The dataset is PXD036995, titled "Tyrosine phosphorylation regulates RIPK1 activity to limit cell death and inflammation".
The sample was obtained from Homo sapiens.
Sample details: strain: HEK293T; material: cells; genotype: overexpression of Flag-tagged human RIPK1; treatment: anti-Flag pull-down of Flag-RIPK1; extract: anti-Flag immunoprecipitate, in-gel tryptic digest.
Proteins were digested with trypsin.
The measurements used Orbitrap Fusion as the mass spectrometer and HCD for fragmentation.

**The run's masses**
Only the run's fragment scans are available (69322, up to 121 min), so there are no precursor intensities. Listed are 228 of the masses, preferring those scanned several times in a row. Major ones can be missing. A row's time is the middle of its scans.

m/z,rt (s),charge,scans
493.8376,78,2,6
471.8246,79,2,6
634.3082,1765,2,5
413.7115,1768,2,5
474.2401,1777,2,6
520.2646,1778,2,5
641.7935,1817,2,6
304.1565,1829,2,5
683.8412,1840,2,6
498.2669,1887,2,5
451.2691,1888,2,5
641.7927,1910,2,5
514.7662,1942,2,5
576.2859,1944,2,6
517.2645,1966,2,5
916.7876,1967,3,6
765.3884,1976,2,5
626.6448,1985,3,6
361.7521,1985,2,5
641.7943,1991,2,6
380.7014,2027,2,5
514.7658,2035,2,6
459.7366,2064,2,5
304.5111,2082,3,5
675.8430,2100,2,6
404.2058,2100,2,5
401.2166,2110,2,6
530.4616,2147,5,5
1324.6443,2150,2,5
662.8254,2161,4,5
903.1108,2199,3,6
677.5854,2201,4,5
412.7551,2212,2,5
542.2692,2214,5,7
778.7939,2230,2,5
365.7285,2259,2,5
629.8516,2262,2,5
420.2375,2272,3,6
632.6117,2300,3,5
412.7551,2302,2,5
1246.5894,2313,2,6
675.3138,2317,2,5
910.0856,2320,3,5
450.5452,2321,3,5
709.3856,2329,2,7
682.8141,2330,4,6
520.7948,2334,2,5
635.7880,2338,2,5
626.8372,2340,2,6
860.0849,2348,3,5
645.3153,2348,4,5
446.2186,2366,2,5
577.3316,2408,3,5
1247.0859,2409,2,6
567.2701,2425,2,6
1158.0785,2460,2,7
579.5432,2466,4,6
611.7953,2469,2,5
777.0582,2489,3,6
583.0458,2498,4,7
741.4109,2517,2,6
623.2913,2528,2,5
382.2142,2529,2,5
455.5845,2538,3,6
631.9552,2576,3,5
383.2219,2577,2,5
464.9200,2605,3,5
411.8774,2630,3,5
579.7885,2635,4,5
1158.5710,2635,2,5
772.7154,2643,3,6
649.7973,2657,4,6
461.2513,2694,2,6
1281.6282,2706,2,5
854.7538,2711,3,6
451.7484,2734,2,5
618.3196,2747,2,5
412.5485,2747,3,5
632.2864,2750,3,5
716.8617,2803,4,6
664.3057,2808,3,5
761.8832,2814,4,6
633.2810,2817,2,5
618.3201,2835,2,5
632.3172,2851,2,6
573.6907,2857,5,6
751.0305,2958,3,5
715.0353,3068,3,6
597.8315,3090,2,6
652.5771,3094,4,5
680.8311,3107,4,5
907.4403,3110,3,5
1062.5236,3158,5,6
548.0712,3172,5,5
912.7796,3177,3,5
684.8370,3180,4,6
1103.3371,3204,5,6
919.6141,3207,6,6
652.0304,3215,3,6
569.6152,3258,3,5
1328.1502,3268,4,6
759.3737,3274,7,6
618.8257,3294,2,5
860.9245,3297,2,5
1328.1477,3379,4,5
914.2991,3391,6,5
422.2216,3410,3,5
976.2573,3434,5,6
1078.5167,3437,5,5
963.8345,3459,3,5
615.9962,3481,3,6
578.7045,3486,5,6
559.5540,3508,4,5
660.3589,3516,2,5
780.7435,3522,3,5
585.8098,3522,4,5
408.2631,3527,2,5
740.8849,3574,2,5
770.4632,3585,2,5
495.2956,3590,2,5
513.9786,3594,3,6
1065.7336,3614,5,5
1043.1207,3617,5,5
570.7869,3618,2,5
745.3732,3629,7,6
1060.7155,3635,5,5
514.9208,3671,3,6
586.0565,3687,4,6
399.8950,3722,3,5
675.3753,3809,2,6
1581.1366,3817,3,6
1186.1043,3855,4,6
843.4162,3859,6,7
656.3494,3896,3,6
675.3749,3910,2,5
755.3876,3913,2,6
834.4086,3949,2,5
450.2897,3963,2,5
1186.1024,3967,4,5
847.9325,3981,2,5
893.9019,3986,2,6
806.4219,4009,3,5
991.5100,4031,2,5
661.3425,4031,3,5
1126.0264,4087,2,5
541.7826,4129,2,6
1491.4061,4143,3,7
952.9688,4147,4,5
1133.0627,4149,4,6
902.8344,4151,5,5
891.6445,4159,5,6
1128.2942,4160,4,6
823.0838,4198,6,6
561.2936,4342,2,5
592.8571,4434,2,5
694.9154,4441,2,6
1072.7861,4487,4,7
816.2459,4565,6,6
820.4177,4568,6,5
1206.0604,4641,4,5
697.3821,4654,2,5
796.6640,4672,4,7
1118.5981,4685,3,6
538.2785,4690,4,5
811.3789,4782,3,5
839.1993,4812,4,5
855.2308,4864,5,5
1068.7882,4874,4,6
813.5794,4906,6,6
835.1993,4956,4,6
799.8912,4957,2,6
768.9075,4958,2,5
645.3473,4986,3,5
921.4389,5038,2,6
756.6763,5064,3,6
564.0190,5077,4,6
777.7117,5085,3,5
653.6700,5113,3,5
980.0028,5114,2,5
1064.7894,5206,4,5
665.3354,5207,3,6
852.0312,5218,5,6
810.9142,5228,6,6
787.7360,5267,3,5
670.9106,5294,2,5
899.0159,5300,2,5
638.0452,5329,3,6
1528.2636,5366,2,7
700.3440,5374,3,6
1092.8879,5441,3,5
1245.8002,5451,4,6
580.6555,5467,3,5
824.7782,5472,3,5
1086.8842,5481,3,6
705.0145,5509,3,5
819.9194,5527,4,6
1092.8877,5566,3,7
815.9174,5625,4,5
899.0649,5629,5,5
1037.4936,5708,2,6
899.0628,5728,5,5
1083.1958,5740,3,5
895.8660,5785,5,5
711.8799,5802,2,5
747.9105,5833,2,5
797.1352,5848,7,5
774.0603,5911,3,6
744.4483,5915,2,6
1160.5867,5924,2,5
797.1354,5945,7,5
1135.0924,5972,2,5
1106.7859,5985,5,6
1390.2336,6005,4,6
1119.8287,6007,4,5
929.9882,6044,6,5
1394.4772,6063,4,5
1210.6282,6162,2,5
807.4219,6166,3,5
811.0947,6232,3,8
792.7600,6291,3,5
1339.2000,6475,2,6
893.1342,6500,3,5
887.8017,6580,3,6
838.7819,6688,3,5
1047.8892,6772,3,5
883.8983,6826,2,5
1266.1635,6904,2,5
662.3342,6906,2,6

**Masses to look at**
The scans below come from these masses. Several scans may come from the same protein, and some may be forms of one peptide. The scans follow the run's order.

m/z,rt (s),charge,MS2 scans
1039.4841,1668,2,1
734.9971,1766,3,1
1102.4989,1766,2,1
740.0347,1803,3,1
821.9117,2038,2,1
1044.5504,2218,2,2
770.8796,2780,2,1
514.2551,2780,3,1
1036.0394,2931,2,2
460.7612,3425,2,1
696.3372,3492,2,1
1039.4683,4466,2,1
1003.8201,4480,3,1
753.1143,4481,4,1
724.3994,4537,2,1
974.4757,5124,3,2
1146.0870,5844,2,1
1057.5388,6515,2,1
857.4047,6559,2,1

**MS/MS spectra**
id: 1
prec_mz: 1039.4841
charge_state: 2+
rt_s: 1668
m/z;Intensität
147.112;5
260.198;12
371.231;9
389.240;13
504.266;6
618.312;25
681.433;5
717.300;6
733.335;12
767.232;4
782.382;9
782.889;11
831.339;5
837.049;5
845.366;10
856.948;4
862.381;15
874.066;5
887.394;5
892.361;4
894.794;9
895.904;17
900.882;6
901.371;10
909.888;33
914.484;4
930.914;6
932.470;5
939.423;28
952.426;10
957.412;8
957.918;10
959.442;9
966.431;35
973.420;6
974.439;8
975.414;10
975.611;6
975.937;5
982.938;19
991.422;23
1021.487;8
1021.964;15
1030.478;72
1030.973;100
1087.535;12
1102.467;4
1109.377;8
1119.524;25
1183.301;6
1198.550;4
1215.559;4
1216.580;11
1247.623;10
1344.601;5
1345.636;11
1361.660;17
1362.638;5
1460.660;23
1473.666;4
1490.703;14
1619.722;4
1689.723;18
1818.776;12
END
Sequence: LSSGNEENKKEEDNDEIK
Confidence in the match: 99%
Close rivals: none found
Protein: Cysteine and histidine-rich domain-containing protein 1 (CHORDC1, Q9UHD1)
Peak annotations:
* 147.112 = y1
* 260.198 = y2
* 371.231 = y3-H2O
* 389.240 = y3
* 504.266 = y4
* 618.312 = y5
* 717.300 = b7
* 733.335 = y6
* 831.339 = b8
* 845.366 = b15++
* 862.381 = y7
* 887.394 = y15-NH3++
* 895.904 = y15++
* 900.882 = b16-H2O++
* 901.371 = b16-NH3++
* 909.888 = b16++
* 930.914 = y16-NH3++
* 939.423 = y16++
* 957.412 = b17-H2O++
* 957.918 = b17-NH3++
* 959.442 = b9
* 966.431 = b17++
* 973.420 = y8-H2O
* 974.439 = y17-NH3++
* 982.938 = y17++
* 991.422 = y8
* 1030.478 = parent-H2O++
* 1030.973 = parent-NH3++
* 1087.535 = b10
* 1119.524 = y9
* 1216.580 = b11
* 1247.623 = y10
* 1345.636 = b12
* 1361.660 = y11
* 1460.660 = b13
* 1473.666 = y12-NH3
* 1490.703 = y12
* 1619.722 = y13
* 1689.723 = b15
* 1818.776 = b16

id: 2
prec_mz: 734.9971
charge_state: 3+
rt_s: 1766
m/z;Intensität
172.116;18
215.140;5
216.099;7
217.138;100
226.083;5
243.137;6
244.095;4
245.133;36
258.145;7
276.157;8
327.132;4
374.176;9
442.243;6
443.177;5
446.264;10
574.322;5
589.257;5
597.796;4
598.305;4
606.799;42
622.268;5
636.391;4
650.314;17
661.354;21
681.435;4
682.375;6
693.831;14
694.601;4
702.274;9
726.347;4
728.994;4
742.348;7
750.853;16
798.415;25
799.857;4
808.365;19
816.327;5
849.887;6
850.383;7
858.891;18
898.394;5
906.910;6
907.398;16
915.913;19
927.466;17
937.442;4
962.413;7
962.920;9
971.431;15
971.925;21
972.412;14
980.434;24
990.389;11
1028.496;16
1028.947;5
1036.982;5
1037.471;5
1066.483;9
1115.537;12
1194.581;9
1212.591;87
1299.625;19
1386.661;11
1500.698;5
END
Sequence: no peptide assigned

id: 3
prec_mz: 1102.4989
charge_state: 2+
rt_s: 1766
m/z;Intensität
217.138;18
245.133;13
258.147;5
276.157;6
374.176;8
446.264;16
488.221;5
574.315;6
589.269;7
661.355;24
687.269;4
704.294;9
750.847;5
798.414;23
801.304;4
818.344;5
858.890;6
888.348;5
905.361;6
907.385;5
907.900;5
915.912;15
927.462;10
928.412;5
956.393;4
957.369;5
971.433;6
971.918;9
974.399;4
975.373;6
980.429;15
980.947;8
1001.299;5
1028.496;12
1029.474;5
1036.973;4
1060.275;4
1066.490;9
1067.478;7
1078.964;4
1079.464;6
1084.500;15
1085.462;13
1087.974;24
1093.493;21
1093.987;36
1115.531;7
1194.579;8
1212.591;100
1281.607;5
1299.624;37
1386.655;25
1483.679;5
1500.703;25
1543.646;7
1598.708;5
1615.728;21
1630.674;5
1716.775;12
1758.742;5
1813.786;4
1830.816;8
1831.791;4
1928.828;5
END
Sequence: MLENTDNSSPSTEHSQGLEK
Confidence in the match: 99%
Close rivals: none found
Protein: Zinc finger CCCH-type antiviral protein 1-like (ZC3HAV1L, Q96H79)
Peak annotations:
* 217.138 = a2
* 245.133 = b2
* 258.147 = y2-H2O
* 276.157 = y2
* 374.176 = b3
* 446.264 = y4
* 488.221 = b4
* 574.315 = y5
* 589.269 = b5
* 661.355 = y6
* 687.269 = b6-NH3
* 704.294 = b6
* 750.847 = y14++
* 798.414 = y7
* 801.304 = b7-NH3
* 818.344 = b7
* 858.890 = y16++
* 888.348 = b8-NH3
* 905.361 = b8
* 907.385 = y17-NH3++
* 915.912 = y17++
* 927.462 = y8
* 956.393 = b18-NH3++
* 971.433 = y18-H2O++
* 971.918 = y18-NH3++
* 974.399 = b9-H2O
* 975.373 = b9-NH3
* 980.429 = y18++
* 1028.496 = y9
* 1036.973 = y19++
* 1093.493 = parent-H2O++
* 1093.987 = parent-NH3++
* 1115.531 = y10
* 1194.579 = y11-H2O
* 1212.591 = y11
* 1281.607 = y12-H2O
* 1299.624 = y12
* 1386.655 = y13
* 1483.679 = y14-NH3
* 1500.703 = y14
* 1543.646 = b14
* 1598.708 = y15-NH3
* 1615.728 = y15
* 1630.674 = b15
* 1716.775 = y16
* 1758.742 = b16
* 1813.786 = y17-NH3
* 1830.816 = y17
* 1928.828 = b18

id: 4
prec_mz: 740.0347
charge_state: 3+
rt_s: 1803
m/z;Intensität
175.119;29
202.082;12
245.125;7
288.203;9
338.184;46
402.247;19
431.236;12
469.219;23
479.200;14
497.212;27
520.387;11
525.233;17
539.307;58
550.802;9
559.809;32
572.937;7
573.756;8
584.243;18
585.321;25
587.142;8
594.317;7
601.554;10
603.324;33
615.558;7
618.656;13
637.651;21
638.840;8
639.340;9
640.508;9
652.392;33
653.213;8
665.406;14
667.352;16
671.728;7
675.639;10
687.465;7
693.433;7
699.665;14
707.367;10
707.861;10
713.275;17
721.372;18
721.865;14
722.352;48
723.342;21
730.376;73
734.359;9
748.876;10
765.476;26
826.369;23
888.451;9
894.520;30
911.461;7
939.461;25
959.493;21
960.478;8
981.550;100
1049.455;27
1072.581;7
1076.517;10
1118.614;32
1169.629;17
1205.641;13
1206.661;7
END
Sequence: HEKPTD[Methyl]PDDPLADQNIKDR
Confidence in the match: 15%
Close rivals: HE[Methyl]KPTDPDDPLADQNIKDR, 10%; HEK[Methyl]PTDPDDPLADQNIKDR, 10%
Too few site-determining ions to place the modification firmly.
Protein: Pre-mRNA-splicing factor RBM22 (RBM22, Q9NW64), if the peptide is right
Peak annotations (best match):
* 175.119 = y1
* 525.233 = b9++
* 573.756 = b10++
* 585.321 = y10++
* 722.352 = b6
* 723.342 = b13++
* 734.359 = parent-NH3+++
* 748.876 = y13++
* 888.451 = y7
* 959.493 = y8
* 1049.455 = b9
* 1072.581 = y9
* 1169.629 = y10

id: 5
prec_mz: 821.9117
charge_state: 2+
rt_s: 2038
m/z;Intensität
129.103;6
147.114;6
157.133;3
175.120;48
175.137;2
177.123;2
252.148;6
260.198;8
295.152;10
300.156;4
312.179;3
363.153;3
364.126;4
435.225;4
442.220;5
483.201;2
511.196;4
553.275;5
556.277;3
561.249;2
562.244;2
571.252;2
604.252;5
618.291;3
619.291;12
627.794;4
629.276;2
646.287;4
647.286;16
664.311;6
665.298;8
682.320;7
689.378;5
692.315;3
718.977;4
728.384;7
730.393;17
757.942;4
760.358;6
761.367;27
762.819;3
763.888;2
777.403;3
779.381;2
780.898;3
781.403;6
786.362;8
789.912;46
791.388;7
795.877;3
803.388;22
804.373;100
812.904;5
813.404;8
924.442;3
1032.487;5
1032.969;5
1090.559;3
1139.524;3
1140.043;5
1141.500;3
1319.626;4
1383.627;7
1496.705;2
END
Sequence: RPSPDEPM[Oxidation]TNLELK
Confidence in the match: 99%
Close rivals: none found
Protein: Cysteine and histidine-rich domain-containing protein 1 (CHORDC1, Q9UHD1)
Peak annotations:
* 129.103 = y1-H2O
* 147.114 = y1
* 260.198 = y2
* 553.275 = b5
* 562.244 = b10-H2O++
* 571.252 = b10++
* 619.291 = b11-NH3++
* 627.794 = b11++
* 664.311 = b6-H2O
* 665.298 = b6-NH3
* 682.320 = b6
* 692.315 = b12++
* 761.367 = b7-H2O
* 779.381 = b7
* 789.912 = parent-CH4SO++
* 812.904 = parent-H2O++
* 813.404 = parent-NH3++
* 1090.559 = y9
* 1141.500 = b10
* 1319.626 = b12-CH4SO
* 1383.627 = b12
* 1496.705 = b13

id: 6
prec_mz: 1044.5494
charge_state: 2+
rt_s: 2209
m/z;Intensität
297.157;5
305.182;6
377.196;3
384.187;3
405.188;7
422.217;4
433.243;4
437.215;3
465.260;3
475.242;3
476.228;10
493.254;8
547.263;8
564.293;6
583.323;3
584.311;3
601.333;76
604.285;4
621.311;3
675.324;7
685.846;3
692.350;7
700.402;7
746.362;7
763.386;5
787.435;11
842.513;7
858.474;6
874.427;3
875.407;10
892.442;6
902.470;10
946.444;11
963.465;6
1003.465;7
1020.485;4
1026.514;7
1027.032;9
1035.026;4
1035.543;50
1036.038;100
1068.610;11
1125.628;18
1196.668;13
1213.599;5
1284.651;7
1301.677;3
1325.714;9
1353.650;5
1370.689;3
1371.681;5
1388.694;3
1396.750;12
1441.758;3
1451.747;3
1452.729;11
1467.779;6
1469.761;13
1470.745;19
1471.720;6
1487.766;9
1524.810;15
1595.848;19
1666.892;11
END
Sequence: QGVHAAGAAEAGPLASVPAQSAK
Confidence in the match: 99%
Close rivals: none found
Protein: Zinc finger CCCH-type antiviral protein 1-like (ZC3HAV1L, Q96H79)
Peak annotations:
* 297.157 = PAQ internal
* 305.182 = y3
* 384.187 = PAQS internal
* 405.188 = b4-NH3
* 422.217 = b4
* 433.243 = y4
* 465.260 = a5
* 475.242 = b5-H2O
* 476.228 = b5-NH3
* 493.254 = b5
* 547.263 = b6-NH3
* 564.293 = b6
* 583.323 = y6-H2O
* 584.311 = y6-NH3
* 601.333 = y6
* 604.285 = b7-NH3
* 621.311 = b7
* 675.324 = b8-NH3
* 685.846 = b16-H2O++
* 692.350 = b8
* 700.402 = y7
* 746.362 = b9-NH3
* 763.386 = b9
* 787.435 = y8
* 858.474 = y9
* 874.427 = b10-H2O
* 875.407 = b10-NH3
* 892.442 = b10
* 902.470 = y20++
* 946.444 = b11-NH3
* 963.465 = b11
* 1003.465 = b12-NH3
* 1020.485 = b12
* 1035.543 = parent-H2O++
* 1036.038 = parent-NH3++
* 1068.610 = y11
* 1125.628 = y12
* 1196.668 = y13
* 1213.599 = b14-NH3
* 1284.651 = b15-NH3
* 1301.677 = b15
* 1325.714 = y14
* 1370.689 = b16-H2O
* 1371.681 = b16-NH3
* 1388.694 = b16
* 1396.750 = y15
* 1467.779 = y16
* 1469.761 = b17-H2O
* 1470.745 = b17-NH3
* 1487.766 = b17
* 1524.810 = y17
* 1595.848 = y18
* 1666.892 = y19

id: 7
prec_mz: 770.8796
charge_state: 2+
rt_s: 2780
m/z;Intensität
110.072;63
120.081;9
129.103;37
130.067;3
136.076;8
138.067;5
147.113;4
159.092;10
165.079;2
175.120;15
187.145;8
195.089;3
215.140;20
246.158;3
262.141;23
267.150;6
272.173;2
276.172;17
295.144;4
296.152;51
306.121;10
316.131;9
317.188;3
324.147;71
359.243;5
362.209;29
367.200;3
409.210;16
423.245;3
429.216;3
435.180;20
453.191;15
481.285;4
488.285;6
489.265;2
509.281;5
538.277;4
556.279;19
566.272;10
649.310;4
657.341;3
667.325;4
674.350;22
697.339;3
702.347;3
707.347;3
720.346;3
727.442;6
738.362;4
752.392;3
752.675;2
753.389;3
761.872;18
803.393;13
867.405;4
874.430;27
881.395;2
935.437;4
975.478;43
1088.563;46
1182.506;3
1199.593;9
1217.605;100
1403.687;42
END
Sequence: HWELTAEGEEIAR
Confidence in the match: 99%
Close rivals: none found
Protein: Phenylalanine--tRNA ligase alpha subunit (FARSA, Q9Y285)
Peak annotations:
* 110.072 = imm(H)
* 159.092 = imm(W)
* 175.120 = y1
* 187.145 = LT-CO internal
* 215.140 = LT internal
* 246.158 = y2
* 296.152 = a2
* 316.131 = WE internal
* 324.147 = b2
* 359.243 = y3
* 429.216 = WEL internal
* 435.180 = b3-H2O
* 453.191 = b3
* 488.285 = y4
* 538.277 = a4
* 566.272 = b4
* 649.310 = b5-H2O
* 667.325 = b5
* 674.350 = y6
* 702.347 = y12++
* 720.346 = b6-H2O
* 738.362 = b6
* 761.872 = parent-H2O++
* 803.393 = y7
* 867.405 = b7
* 874.430 = y8
* 975.478 = y9
* 1088.563 = y10
* 1182.506 = b10
* 1199.593 = y11-H2O
* 1217.605 = y11
* 1403.687 = y12

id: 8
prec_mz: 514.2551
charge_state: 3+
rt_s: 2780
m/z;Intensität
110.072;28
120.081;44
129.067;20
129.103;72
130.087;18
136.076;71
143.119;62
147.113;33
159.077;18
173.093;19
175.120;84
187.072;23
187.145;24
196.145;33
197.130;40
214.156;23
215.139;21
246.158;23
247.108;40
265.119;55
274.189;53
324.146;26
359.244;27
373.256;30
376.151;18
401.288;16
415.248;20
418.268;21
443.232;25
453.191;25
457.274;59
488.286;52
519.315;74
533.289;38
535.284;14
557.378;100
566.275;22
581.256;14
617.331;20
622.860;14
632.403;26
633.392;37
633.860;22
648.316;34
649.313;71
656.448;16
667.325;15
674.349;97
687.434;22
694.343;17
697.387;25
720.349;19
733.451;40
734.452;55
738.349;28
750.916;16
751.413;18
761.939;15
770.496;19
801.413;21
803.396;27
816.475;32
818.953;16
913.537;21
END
Same neutral mass as scan 7, at another charge and at about the same time. The peaks in common include that scan's b4, b5, y1, y2, y3, y4, y6 and y7.
Sequence: HWELTAEGEEIAR
Confidence in the match: 99%
Close rivals: none found
Protein: Phenylalanine--tRNA ligase alpha subunit (FARSA, Q9Y285)
Peak annotations:
* 110.072 = imm(H)
* 175.120 = y1
* 246.158 = y2
* 324.146 = b2
* 359.244 = y3
* 453.191 = b3
* 488.286 = y4
* 566.275 = b4
* 617.331 = y5
* 649.313 = b5-H2O
* 667.325 = b5
* 674.349 = y6
* 720.349 = b6-H2O
* 803.396 = y7
Further peaks fit a co-eluting peptide: EYTLTSALK (2+, m/z 513.28): y1 147.113, y4 418.268, y5 519.315, y6 632.403, y7 733.451

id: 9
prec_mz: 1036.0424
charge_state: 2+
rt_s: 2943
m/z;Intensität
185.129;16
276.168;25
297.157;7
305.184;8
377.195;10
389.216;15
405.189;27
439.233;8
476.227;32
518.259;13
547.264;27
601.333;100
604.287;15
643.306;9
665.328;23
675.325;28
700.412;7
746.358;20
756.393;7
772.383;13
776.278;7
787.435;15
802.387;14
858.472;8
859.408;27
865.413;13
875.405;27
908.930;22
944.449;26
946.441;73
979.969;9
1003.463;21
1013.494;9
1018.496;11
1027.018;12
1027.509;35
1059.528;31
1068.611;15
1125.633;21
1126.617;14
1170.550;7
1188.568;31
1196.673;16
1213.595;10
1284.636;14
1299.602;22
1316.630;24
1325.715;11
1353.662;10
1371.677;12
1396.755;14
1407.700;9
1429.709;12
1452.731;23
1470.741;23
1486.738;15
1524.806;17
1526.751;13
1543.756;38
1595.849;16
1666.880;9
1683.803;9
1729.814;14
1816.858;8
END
Compared with scan 6, this peptide measures about 17.01 Da lighter. Shared peaks include that scan's y11, y12, y13, y14, y15, y17, y18 and y19. Shifted by that mass: that scan's b7 to 604.287, b8 to 675.325, b9 to 746.358, b11 to 946.441, b12 to 1003.463.
Sequence: [Gln->pyro-Glu]-QGVHAAGAAEAGPLASVPAQSAK
Confidence in the match: 99%
Close rivals: none found
Protein: Zinc finger CCCH-type antiviral protein 1-like (ZC3HAV1L, Q96H79)
Peak annotations:
* 297.157 = PAQ internal
* 305.184 = y3
* 377.195 = a4
* 405.189 = b4
* 476.227 = b5
* 547.264 = b6
* 601.333 = y6
* 604.287 = b7
* 675.325 = b8
* 746.358 = b9
* 787.435 = y8
* 858.472 = y9
* 875.405 = b10
* 946.441 = b11
* 1003.463 = b12
* 1068.611 = y11
* 1125.633 = y12
* 1196.673 = y13
* 1213.595 = b14
* 1284.636 = b15
* 1325.715 = y14
* 1353.662 = b16-H2O
* 1371.677 = b16
* 1396.755 = y15
* 1452.731 = b17-H2O
* 1470.741 = b17
* 1524.806 = y17
* 1595.849 = y18
* 1666.880 = y19
Further peaks fit a co-eluting peptide: LAASGEGGLQELSGHFENQK (2+, m/z 1036.51): b2 185.129, y3 389.216, y4 518.259, b8 643.306, y5 665.328, b9 756.393, y6 802.387, y7 859.408, b11 1013.494, y9 1059.528, y10 1188.568, y11 1316.630, b15 1407.700, y12 1429.709, y13 1486.738, y14 1543.756, b17 1683.803, y16 1729.814, y17 1816.858

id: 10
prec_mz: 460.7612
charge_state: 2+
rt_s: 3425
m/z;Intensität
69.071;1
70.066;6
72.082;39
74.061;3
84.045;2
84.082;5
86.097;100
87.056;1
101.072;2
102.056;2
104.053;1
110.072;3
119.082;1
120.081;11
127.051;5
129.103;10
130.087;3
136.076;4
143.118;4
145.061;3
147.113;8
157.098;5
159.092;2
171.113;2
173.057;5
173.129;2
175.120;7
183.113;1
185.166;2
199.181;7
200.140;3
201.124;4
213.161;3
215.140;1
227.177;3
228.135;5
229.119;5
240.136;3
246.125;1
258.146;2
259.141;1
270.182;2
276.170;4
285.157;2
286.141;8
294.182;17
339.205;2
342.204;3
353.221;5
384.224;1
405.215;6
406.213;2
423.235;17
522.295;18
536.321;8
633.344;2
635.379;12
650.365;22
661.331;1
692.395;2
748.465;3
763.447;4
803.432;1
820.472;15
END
Sequence: GDLIVEFK
Confidence in the match: 99%
Close rivals: none found
Protein: DnaJ homolog subfamily B member 5 (DNAJB5, O75953)
Peak annotations:
* 72.082 = imm(V)
* 84.045 = imm(E-H2O)
* 84.082 = imm(K-NH3)
* 86.097 = imm(L/I)
* 102.056 = imm(E)
* 120.081 = imm(F)
* 129.103 = y1-H2O
* 130.087 = y1-NH3
* 145.061 = a2
* 147.113 = y1
* 173.057 = b2
* 185.166 = IV-CO internal
* 199.181 = LI-CO internal
* 201.124 = DL-CO internal
* 213.161 = IV internal
* 227.177 = LI internal
* 229.119 = DL internal
* 258.146 = a3
* 286.141 = b3
* 294.182 = y2
* 342.204 = DLI internal
* 405.215 = y3-H2O
* 522.295 = y4
* 635.379 = y5
* 748.465 = y6
Further peaks fit a co-eluting peptide: VGINIFTR (2+, m/z 460.27): b2 157.098, y1 175.120, b3 270.182, y2 276.170, b4 384.224, y3 423.235, y4 536.321, y5 650.365, y6 763.447, y7 820.472

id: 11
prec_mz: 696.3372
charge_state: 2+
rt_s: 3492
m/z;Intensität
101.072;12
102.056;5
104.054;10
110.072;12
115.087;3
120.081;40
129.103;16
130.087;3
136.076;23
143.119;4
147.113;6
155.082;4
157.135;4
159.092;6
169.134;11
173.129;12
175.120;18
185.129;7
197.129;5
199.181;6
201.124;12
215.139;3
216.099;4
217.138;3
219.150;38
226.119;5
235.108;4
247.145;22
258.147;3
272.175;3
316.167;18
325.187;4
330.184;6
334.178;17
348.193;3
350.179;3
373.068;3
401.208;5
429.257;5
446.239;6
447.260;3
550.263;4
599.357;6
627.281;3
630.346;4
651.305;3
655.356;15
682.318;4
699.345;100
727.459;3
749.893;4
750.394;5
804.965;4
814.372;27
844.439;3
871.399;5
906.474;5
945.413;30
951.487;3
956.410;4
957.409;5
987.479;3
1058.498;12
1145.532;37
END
Sequence: VFSLMDPNSPER
Confidence in the match: 99%
Close rivals: none found
Protein: Golgi to ER traffic protein 4 homolog (GET4, Q7L5D6)
Peak annotations:
* 102.056 = imm(E)
* 104.054 = imm(M)
* 120.081 = imm(F)
* 173.129 = SL-CO internal
* 175.120 = y1
* 201.124 = SL internal
* 219.150 = a2
* 235.108 = FS internal
* 247.145 = b2
* 316.167 = b3-H2O
* 330.184 = FSL-H2O internal
* 334.178 = b3
* 348.193 = FSL internal
* 350.179 = y6++
* 447.260 = b4
* 682.318 = y6-NH3
* 699.345 = y6
* 814.372 = y7
* 945.413 = y8
* 1058.498 = y9
* 1145.532 = y10

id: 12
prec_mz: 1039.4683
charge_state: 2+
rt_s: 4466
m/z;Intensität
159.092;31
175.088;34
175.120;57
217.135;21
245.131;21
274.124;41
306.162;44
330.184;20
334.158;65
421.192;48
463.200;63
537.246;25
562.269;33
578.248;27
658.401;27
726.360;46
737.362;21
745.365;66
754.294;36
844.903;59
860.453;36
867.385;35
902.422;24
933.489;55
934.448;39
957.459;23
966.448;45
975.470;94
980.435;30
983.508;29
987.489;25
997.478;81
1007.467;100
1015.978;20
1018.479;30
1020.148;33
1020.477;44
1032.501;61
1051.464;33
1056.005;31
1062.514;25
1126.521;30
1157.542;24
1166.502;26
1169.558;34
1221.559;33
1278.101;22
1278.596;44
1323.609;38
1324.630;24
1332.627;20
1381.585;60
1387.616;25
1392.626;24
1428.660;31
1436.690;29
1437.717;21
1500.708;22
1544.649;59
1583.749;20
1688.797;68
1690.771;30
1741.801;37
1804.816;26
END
Sequence: LC[Carbamidomethyl]FIYSQDAGC[Carbamidomethyl]SWSEVR
Confidence in the match: 99%
Close rivals: none found
Protein: Sialidase-3 (NEU3, Q9UQ49)
Peak annotations:
* 159.092 = imm(W)
* 175.120 = y1
* 274.124 = b2
* 421.192 = b3
* 745.365 = y6-H2O
* 980.435 = y8
* 1051.464 = y9
* 1166.502 = y10
* 1381.585 = y12
* 1544.649 = y13
* 1804.816 = y15
Further peaks fit a co-eluting peptide: FWEVISDEHGIDPTGTYHGDSDLQLER (3+, m/z 1039.47): b2 334.158, b3 463.200, b4 562.269, y7 860.453, y9 1032.501, y10 1169.558, y11 1332.627, y15 1688.797

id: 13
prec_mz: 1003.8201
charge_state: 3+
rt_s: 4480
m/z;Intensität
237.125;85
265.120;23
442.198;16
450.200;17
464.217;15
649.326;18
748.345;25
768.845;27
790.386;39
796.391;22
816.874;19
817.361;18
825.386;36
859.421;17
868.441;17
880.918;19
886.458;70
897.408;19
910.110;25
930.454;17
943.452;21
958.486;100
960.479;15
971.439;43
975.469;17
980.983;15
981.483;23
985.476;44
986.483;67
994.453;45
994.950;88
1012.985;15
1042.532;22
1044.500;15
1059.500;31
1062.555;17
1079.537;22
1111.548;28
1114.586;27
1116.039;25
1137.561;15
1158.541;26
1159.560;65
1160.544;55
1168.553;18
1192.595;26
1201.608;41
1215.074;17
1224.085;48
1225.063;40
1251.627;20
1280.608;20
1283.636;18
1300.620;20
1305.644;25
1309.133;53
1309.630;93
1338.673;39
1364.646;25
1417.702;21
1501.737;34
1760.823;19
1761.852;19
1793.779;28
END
Sequence: TYQGLESLEEVC[Carbamidomethyl]VYHSGVPIFHEGMK
Confidence in the match: 99%
Close rivals: none found
Protein: Cysteine and histidine-rich domain-containing protein 1 (CHORDC1, Q9UHD1)
Peak annotations:
* 237.125 = a2
* 265.120 = b2
* 450.200 = b4
* 464.217 = y4
* 748.345 = y6
* 880.918 = y15++
* 930.454 = y16++
* 958.486 = y8
* 1059.500 = y18++
* 1114.586 = y10
* 1116.039 = y19++
* 1159.560 = y20++
* 1201.608 = y11
* 1215.074 = y21-H2O++
* 1224.085 = y21++
* 1280.608 = y22++
* 1300.620 = y23-NH3++
* 1309.133 = y23++
* 1309.630 = y23++ isotope
* 1338.673 = y12
* 1364.646 = y24-NH3++
* 1501.737 = y13
* 1760.823 = y15

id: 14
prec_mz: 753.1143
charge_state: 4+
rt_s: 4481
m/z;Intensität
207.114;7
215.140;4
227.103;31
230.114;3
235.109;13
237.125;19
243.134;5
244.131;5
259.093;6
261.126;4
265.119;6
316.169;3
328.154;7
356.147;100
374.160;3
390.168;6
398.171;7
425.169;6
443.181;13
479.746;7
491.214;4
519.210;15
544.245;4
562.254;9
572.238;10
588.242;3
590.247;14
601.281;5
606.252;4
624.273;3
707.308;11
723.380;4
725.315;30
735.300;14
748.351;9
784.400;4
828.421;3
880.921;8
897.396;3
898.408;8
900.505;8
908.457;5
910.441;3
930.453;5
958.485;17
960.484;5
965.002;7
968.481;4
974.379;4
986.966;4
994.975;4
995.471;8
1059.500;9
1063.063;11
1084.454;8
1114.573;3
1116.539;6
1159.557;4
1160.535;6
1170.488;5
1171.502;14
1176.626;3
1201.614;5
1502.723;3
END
Same neutral mass as scan 13, in a different charge state and at about the same time. Shared peaks include that scan's y6, y8, y10, y11, y15++, y16++, y18++ and y20++.
Sequence: TYQGLESLEEVC[Carbamidomethyl]VYHSGVPIFHEGMK
Confidence in the match: 90%
Close rivals: none found
Protein: Cysteine and histidine-rich domain-containing protein 1 (CHORDC1, Q9UHD1)
Peak annotations:
* 237.125 = a2
* 261.126 = y2-NH3
* 265.119 = b2
* 479.746 = y8++
* 601.281 = y5
* 748.351 = y6
* 880.921 = y15++
* 930.453 = y16++
* 958.485 = y8
* 994.975 = y17++
* 995.471 = y17++ isotope
* 1059.500 = y18++
* 1114.573 = y10
* 1159.557 = y20++
* 1201.614 = y11

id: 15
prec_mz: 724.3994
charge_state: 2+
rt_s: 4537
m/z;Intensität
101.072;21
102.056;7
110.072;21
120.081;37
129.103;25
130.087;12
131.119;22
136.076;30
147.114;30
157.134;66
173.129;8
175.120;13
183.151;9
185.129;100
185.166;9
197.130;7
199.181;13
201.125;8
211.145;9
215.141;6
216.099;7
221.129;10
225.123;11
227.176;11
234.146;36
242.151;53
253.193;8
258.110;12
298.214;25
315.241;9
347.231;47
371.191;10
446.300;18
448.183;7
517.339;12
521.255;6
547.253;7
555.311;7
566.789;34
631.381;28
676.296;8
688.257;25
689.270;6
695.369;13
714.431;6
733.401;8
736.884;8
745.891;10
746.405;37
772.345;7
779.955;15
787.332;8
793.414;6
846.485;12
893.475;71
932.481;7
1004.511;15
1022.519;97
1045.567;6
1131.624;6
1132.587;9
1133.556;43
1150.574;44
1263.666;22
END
Sequence: ALLQEFDNAVLSK
Confidence in the match: 99%
Close rivals: none found
Protein: Kinesin-like protein KIF23 (KIF23, Q02241)
Peak annotations:
* 101.072 = imm(Q)
* 102.056 = imm(E)
* 120.081 = imm(F)
* 129.103 = y1-H2O
* 130.087 = y1-NH3
* 147.114 = y1
* 157.134 = a2
* 173.129 = LS-CO internal
* 185.129 = b2
* 199.181 = LL-CO internal
* 201.125 = LS internal
* 227.176 = LL internal
* 234.146 = y2
* 242.151 = LQ internal
* 258.110 = QE internal
* 298.214 = b3
* 347.231 = y3
* 371.191 = LQE internal
* 446.300 = y4
* 448.183 = FDNA internal
* 517.339 = y5
* 555.311 = b5
* 566.789 = y10-H2O++
* 631.381 = y6
* 746.405 = y7
* 893.475 = y8
* 1004.511 = y9-H2O
* 1022.519 = y9
* 1133.556 = y10-NH3
* 1150.574 = y10
* 1263.666 = y11
Further peaks fit a co-eluting peptide: SDIGEVILVGGMTR (2+, m/z 723.89): y1 175.120, y5 521.255, y7 733.401, y8 846.485, y11 1131.624

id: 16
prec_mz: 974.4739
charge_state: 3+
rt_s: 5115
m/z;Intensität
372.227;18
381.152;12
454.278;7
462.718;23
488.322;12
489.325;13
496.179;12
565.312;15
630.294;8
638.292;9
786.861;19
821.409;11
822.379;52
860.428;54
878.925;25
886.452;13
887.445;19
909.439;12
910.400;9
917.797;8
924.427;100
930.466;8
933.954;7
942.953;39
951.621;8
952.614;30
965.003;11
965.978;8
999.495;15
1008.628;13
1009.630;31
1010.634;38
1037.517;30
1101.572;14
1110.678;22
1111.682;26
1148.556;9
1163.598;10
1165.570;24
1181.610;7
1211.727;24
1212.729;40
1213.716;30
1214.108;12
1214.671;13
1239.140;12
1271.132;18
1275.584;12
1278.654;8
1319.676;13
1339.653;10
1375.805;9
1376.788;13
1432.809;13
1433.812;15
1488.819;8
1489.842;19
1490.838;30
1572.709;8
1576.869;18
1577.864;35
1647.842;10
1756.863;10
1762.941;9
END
Sequence: DQHDTFFLRDPAEALQLPM[Oxidation]DYVQR
Confidence in the match: 90%
Close rivals: none found
Protein: Phenylalanine--tRNA ligase alpha subunit (FARSA, Q9Y285)
Peak annotations:
* 381.152 = b3
* 462.718 = y7++
* 496.179 = b4
* 565.312 = y4
* 638.292 = b10++
* 786.861 = b13++
* 822.379 = b14++
* 860.428 = y7-CH4SO
* 878.925 = b15++
* 924.427 = y7
* 933.954 = b16-H2O++
* 942.953 = b16++
* 999.495 = b17++
* 1037.517 = y8
* 1101.572 = y9-CH4SO
* 1148.556 = y9-NH3
* 1165.570 = y9
* 1239.140 = y21-CH4SO++
* 1271.132 = y21++
* 1275.584 = b10
* 1278.654 = y10
* 1339.653 = y22++
* 1572.709 = b13

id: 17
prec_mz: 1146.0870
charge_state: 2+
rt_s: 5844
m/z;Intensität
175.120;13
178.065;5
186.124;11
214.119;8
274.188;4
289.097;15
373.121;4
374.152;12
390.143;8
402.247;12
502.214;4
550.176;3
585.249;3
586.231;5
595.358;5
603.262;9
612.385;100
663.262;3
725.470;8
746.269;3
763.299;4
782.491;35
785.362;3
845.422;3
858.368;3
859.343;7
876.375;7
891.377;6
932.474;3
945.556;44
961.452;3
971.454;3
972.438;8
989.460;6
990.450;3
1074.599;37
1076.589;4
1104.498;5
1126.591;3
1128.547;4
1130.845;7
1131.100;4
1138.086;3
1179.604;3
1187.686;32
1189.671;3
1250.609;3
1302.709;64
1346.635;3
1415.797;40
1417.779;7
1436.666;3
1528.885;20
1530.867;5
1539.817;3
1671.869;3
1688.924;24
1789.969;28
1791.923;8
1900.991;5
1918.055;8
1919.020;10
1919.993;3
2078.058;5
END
Sequence: NVC[Carbamidomethyl]QTC[Carbamidomethyl]LLDLEYGLPIQVR
Confidence in the match: 99%
Close rivals: none found
Protein: Pre-mRNA-splicing factor RBM22 (RBM22, Q9NW64)
Peak annotations:
* 175.120 = y1
* 186.124 = a2
* 214.119 = b2
* 274.188 = y2
* 289.097 = C[Carbamidomethyl]Q internal
* 374.152 = b3
* 402.247 = y3
* 502.214 = b4
* 550.176 = C[Carbamidomethyl]QTC[Carbamidomethyl] internal
* 585.249 = b5-H2O
* 586.231 = b5-NH3
* 595.358 = y5-NH3
* 603.262 = b5
* 612.385 = y5
* 725.470 = y6
* 746.269 = b6-NH3
* 763.299 = b6
* 782.491 = y7
* 858.368 = b7-H2O
* 859.343 = b7-NH3
* 876.375 = b7
* 945.556 = y8
* 971.454 = b8-H2O
* 972.438 = b8-NH3
* 989.460 = b8
* 1074.599 = y9
* 1104.498 = b9
* 1187.686 = y10
* 1302.709 = y11
* 1346.635 = b11
* 1415.797 = y12
* 1528.885 = y13
* 1671.869 = y14-NH3
* 1688.924 = y14
* 1789.969 = y15
* 1900.991 = y16-NH3
* 2078.058 = y17

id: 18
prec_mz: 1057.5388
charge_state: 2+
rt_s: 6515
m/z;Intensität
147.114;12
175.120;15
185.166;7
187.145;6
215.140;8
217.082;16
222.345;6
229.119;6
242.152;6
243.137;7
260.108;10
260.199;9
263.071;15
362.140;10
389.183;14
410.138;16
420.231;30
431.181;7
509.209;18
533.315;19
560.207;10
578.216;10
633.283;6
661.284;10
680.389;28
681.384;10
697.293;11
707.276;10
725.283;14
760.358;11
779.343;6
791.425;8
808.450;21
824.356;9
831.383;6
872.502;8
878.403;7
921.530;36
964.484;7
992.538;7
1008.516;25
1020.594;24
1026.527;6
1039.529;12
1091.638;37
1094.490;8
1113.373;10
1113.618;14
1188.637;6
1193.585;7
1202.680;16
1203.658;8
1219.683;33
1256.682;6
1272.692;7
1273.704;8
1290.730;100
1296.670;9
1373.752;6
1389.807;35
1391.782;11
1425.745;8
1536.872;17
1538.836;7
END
Sequence: SEVDM[Oxidation]FVAQAVLQFLC[Carbamidomethyl]LK
Confidence in the match: 99%
Close rivals: none found
Protein: Golgi to ER traffic protein 4 homolog (GET4, Q7L5D6)
Peak annotations:
* 147.114 = y1
* 217.082 = b2
* 229.119 = EV internal
* 242.152 = LQ internal
* 260.199 = y2
* 263.071 = DM[Oxidation] internal
* 362.140 = VDM[Oxidation] internal
* 410.138 = DM[Oxidation]F internal
* 420.231 = y3
* 431.181 = b4
* 509.209 = VDM[Oxidation]F internal
* 533.315 = y4
* 560.207 = b5-H2O
* 578.216 = b5
* 661.284 = b6-CH4SO
* 680.389 = y5
* 697.293 = a6
* 707.276 = b6-H2O
* 725.283 = b6
* 760.358 = b7-CH4SO
* 791.425 = y6-NH3
* 808.450 = y6
* 824.356 = b7
* 921.530 = y7
* 1020.594 = y8
* 1091.638 = y9
* 1094.490 = b10
* 1202.680 = y10-NH3
* 1273.704 = y11-NH3
* 1290.730 = y11
* 1389.807 = y12
* 1536.872 = y13

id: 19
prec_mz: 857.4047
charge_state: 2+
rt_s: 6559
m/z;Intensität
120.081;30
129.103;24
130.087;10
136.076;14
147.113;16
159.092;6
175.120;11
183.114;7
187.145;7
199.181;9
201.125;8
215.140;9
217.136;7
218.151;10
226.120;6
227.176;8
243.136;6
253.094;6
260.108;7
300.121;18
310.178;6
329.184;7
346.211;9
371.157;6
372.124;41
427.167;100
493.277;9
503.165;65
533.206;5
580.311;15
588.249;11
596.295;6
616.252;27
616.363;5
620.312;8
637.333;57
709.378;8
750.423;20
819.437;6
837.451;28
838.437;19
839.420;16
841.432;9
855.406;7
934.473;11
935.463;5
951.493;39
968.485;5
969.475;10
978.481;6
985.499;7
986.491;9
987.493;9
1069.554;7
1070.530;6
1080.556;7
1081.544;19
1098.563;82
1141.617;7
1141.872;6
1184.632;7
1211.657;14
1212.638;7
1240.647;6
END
Sequence: C[Pyro-carbamidomethyl]LDMIFNSIGSFQAK
Confidence in the match: 70%
Close rivals: none found
Protein: Kinesin-like protein KIF23 (KIF23, Q02241), if the peptide is right
Peak annotations:
* 120.081 = imm(F)
* 129.103 = y1-H2O
* 130.087 = y1-NH3
* 147.113 = y1
* 201.125 = y2-NH3
* 218.151 = y2
* 329.184 = y3-NH3
* 346.211 = y3
* 372.124 = b3
* 493.277 = y4
* 503.165 = b4
* 580.311 = y5
* 616.252 = b5
* 620.312 = y6-NH3
* 637.333 = y6
* 750.423 = y7
* 819.437 = y8-H2O
* 837.451 = y8
* 934.473 = y9-NH3
* 951.493 = y9
* 1080.556 = y10-H2O
* 1081.544 = y10-NH3
* 1098.563 = y10
* 1211.657 = y11

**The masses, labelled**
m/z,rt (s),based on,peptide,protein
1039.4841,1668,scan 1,LSSGNEENKKEEDNDEIK,CHORDC1
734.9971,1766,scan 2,no label,-
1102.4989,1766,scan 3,MLENTDNSSPSTEHSQGLEK,ZC3HAV1L
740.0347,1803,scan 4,HEKPTD[Methyl]PDDPLADQNIKDR (only a guess),"RBM22, if the peptide is right"
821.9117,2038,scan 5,RPSPDEPM[Oxidation]TNLELK,CHORDC1
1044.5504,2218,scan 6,QGVHAAGAAEAGPLASVPAQSAK,ZC3HAV1L
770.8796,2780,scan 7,HWELTAEGEEIAR,FARSA
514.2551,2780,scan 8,HWELTAEGEEIAR,FARSA
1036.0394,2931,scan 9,[Gln->pyro-Glu]-QGVHAAGAAEAGPLASVPAQSAK,ZC3HAV1L
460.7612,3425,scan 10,GDLIVEFK,DNAJB5
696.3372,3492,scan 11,VFSLMDPNSPER,GET4
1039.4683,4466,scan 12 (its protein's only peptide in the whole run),LC[Carbamidomethyl]FIYSQDAGC[Carbamidomethyl]SWSEVR,NEU3 (rests on one peptide)
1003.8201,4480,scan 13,TYQGLESLEEVC[Carbamidomethyl]VYHSGVPIFHEGMK,CHORDC1
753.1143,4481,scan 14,TYQGLESLEEVC[Carbamidomethyl]VYHSGVPIFHEGMK,CHORDC1
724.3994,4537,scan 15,ALLQEFDNAVLSK,KIF23
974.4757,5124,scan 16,DQHDTFFLRDPAEALQLPM[Oxidation]DYVQR,FARSA
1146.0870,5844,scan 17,NVC[Carbamidomethyl]QTC[Carbamidomethyl]LLDLEYGLPIQVR,RBM22
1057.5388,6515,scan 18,SEVDM[Oxidation]FVAQAVLQFLC[Carbamidomethyl]LK,GET4
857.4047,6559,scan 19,C[Pyro-carbamidomethyl]LDMIFNSIGSFQAK (uncertain),"KIF23, if the peptide is right"

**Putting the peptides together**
- Scans 1, 5, 13 and 14: 3 peptides of Cysteine and histidine-rich domain-containing protein 1 (CHORDC1, Q9UHD1). These scans cover residues 108-121, 135-152 and 165-190 of its 332 residues.
- Scans 3, 6 and 9: 2 peptides of Zinc finger CCCH-type antiviral protein 1-like (ZC3HAV1L, Q96H79). These scans cover residues 249-291 of its 300 residues.
- Scans 7, 8 and 16: 2 peptides of Phenylalanine--tRNA ligase alpha subunit (FARSA, Q9Y285). These scans cover residues 60-72 and 272-295 of its 508 residues.
- Scans 11 and 18: 2 peptides of Golgi to ER traffic protein 4 homolog (GET4, Q7L5D6). These scans cover residues 111-122 and 190-207 of its 327 residues.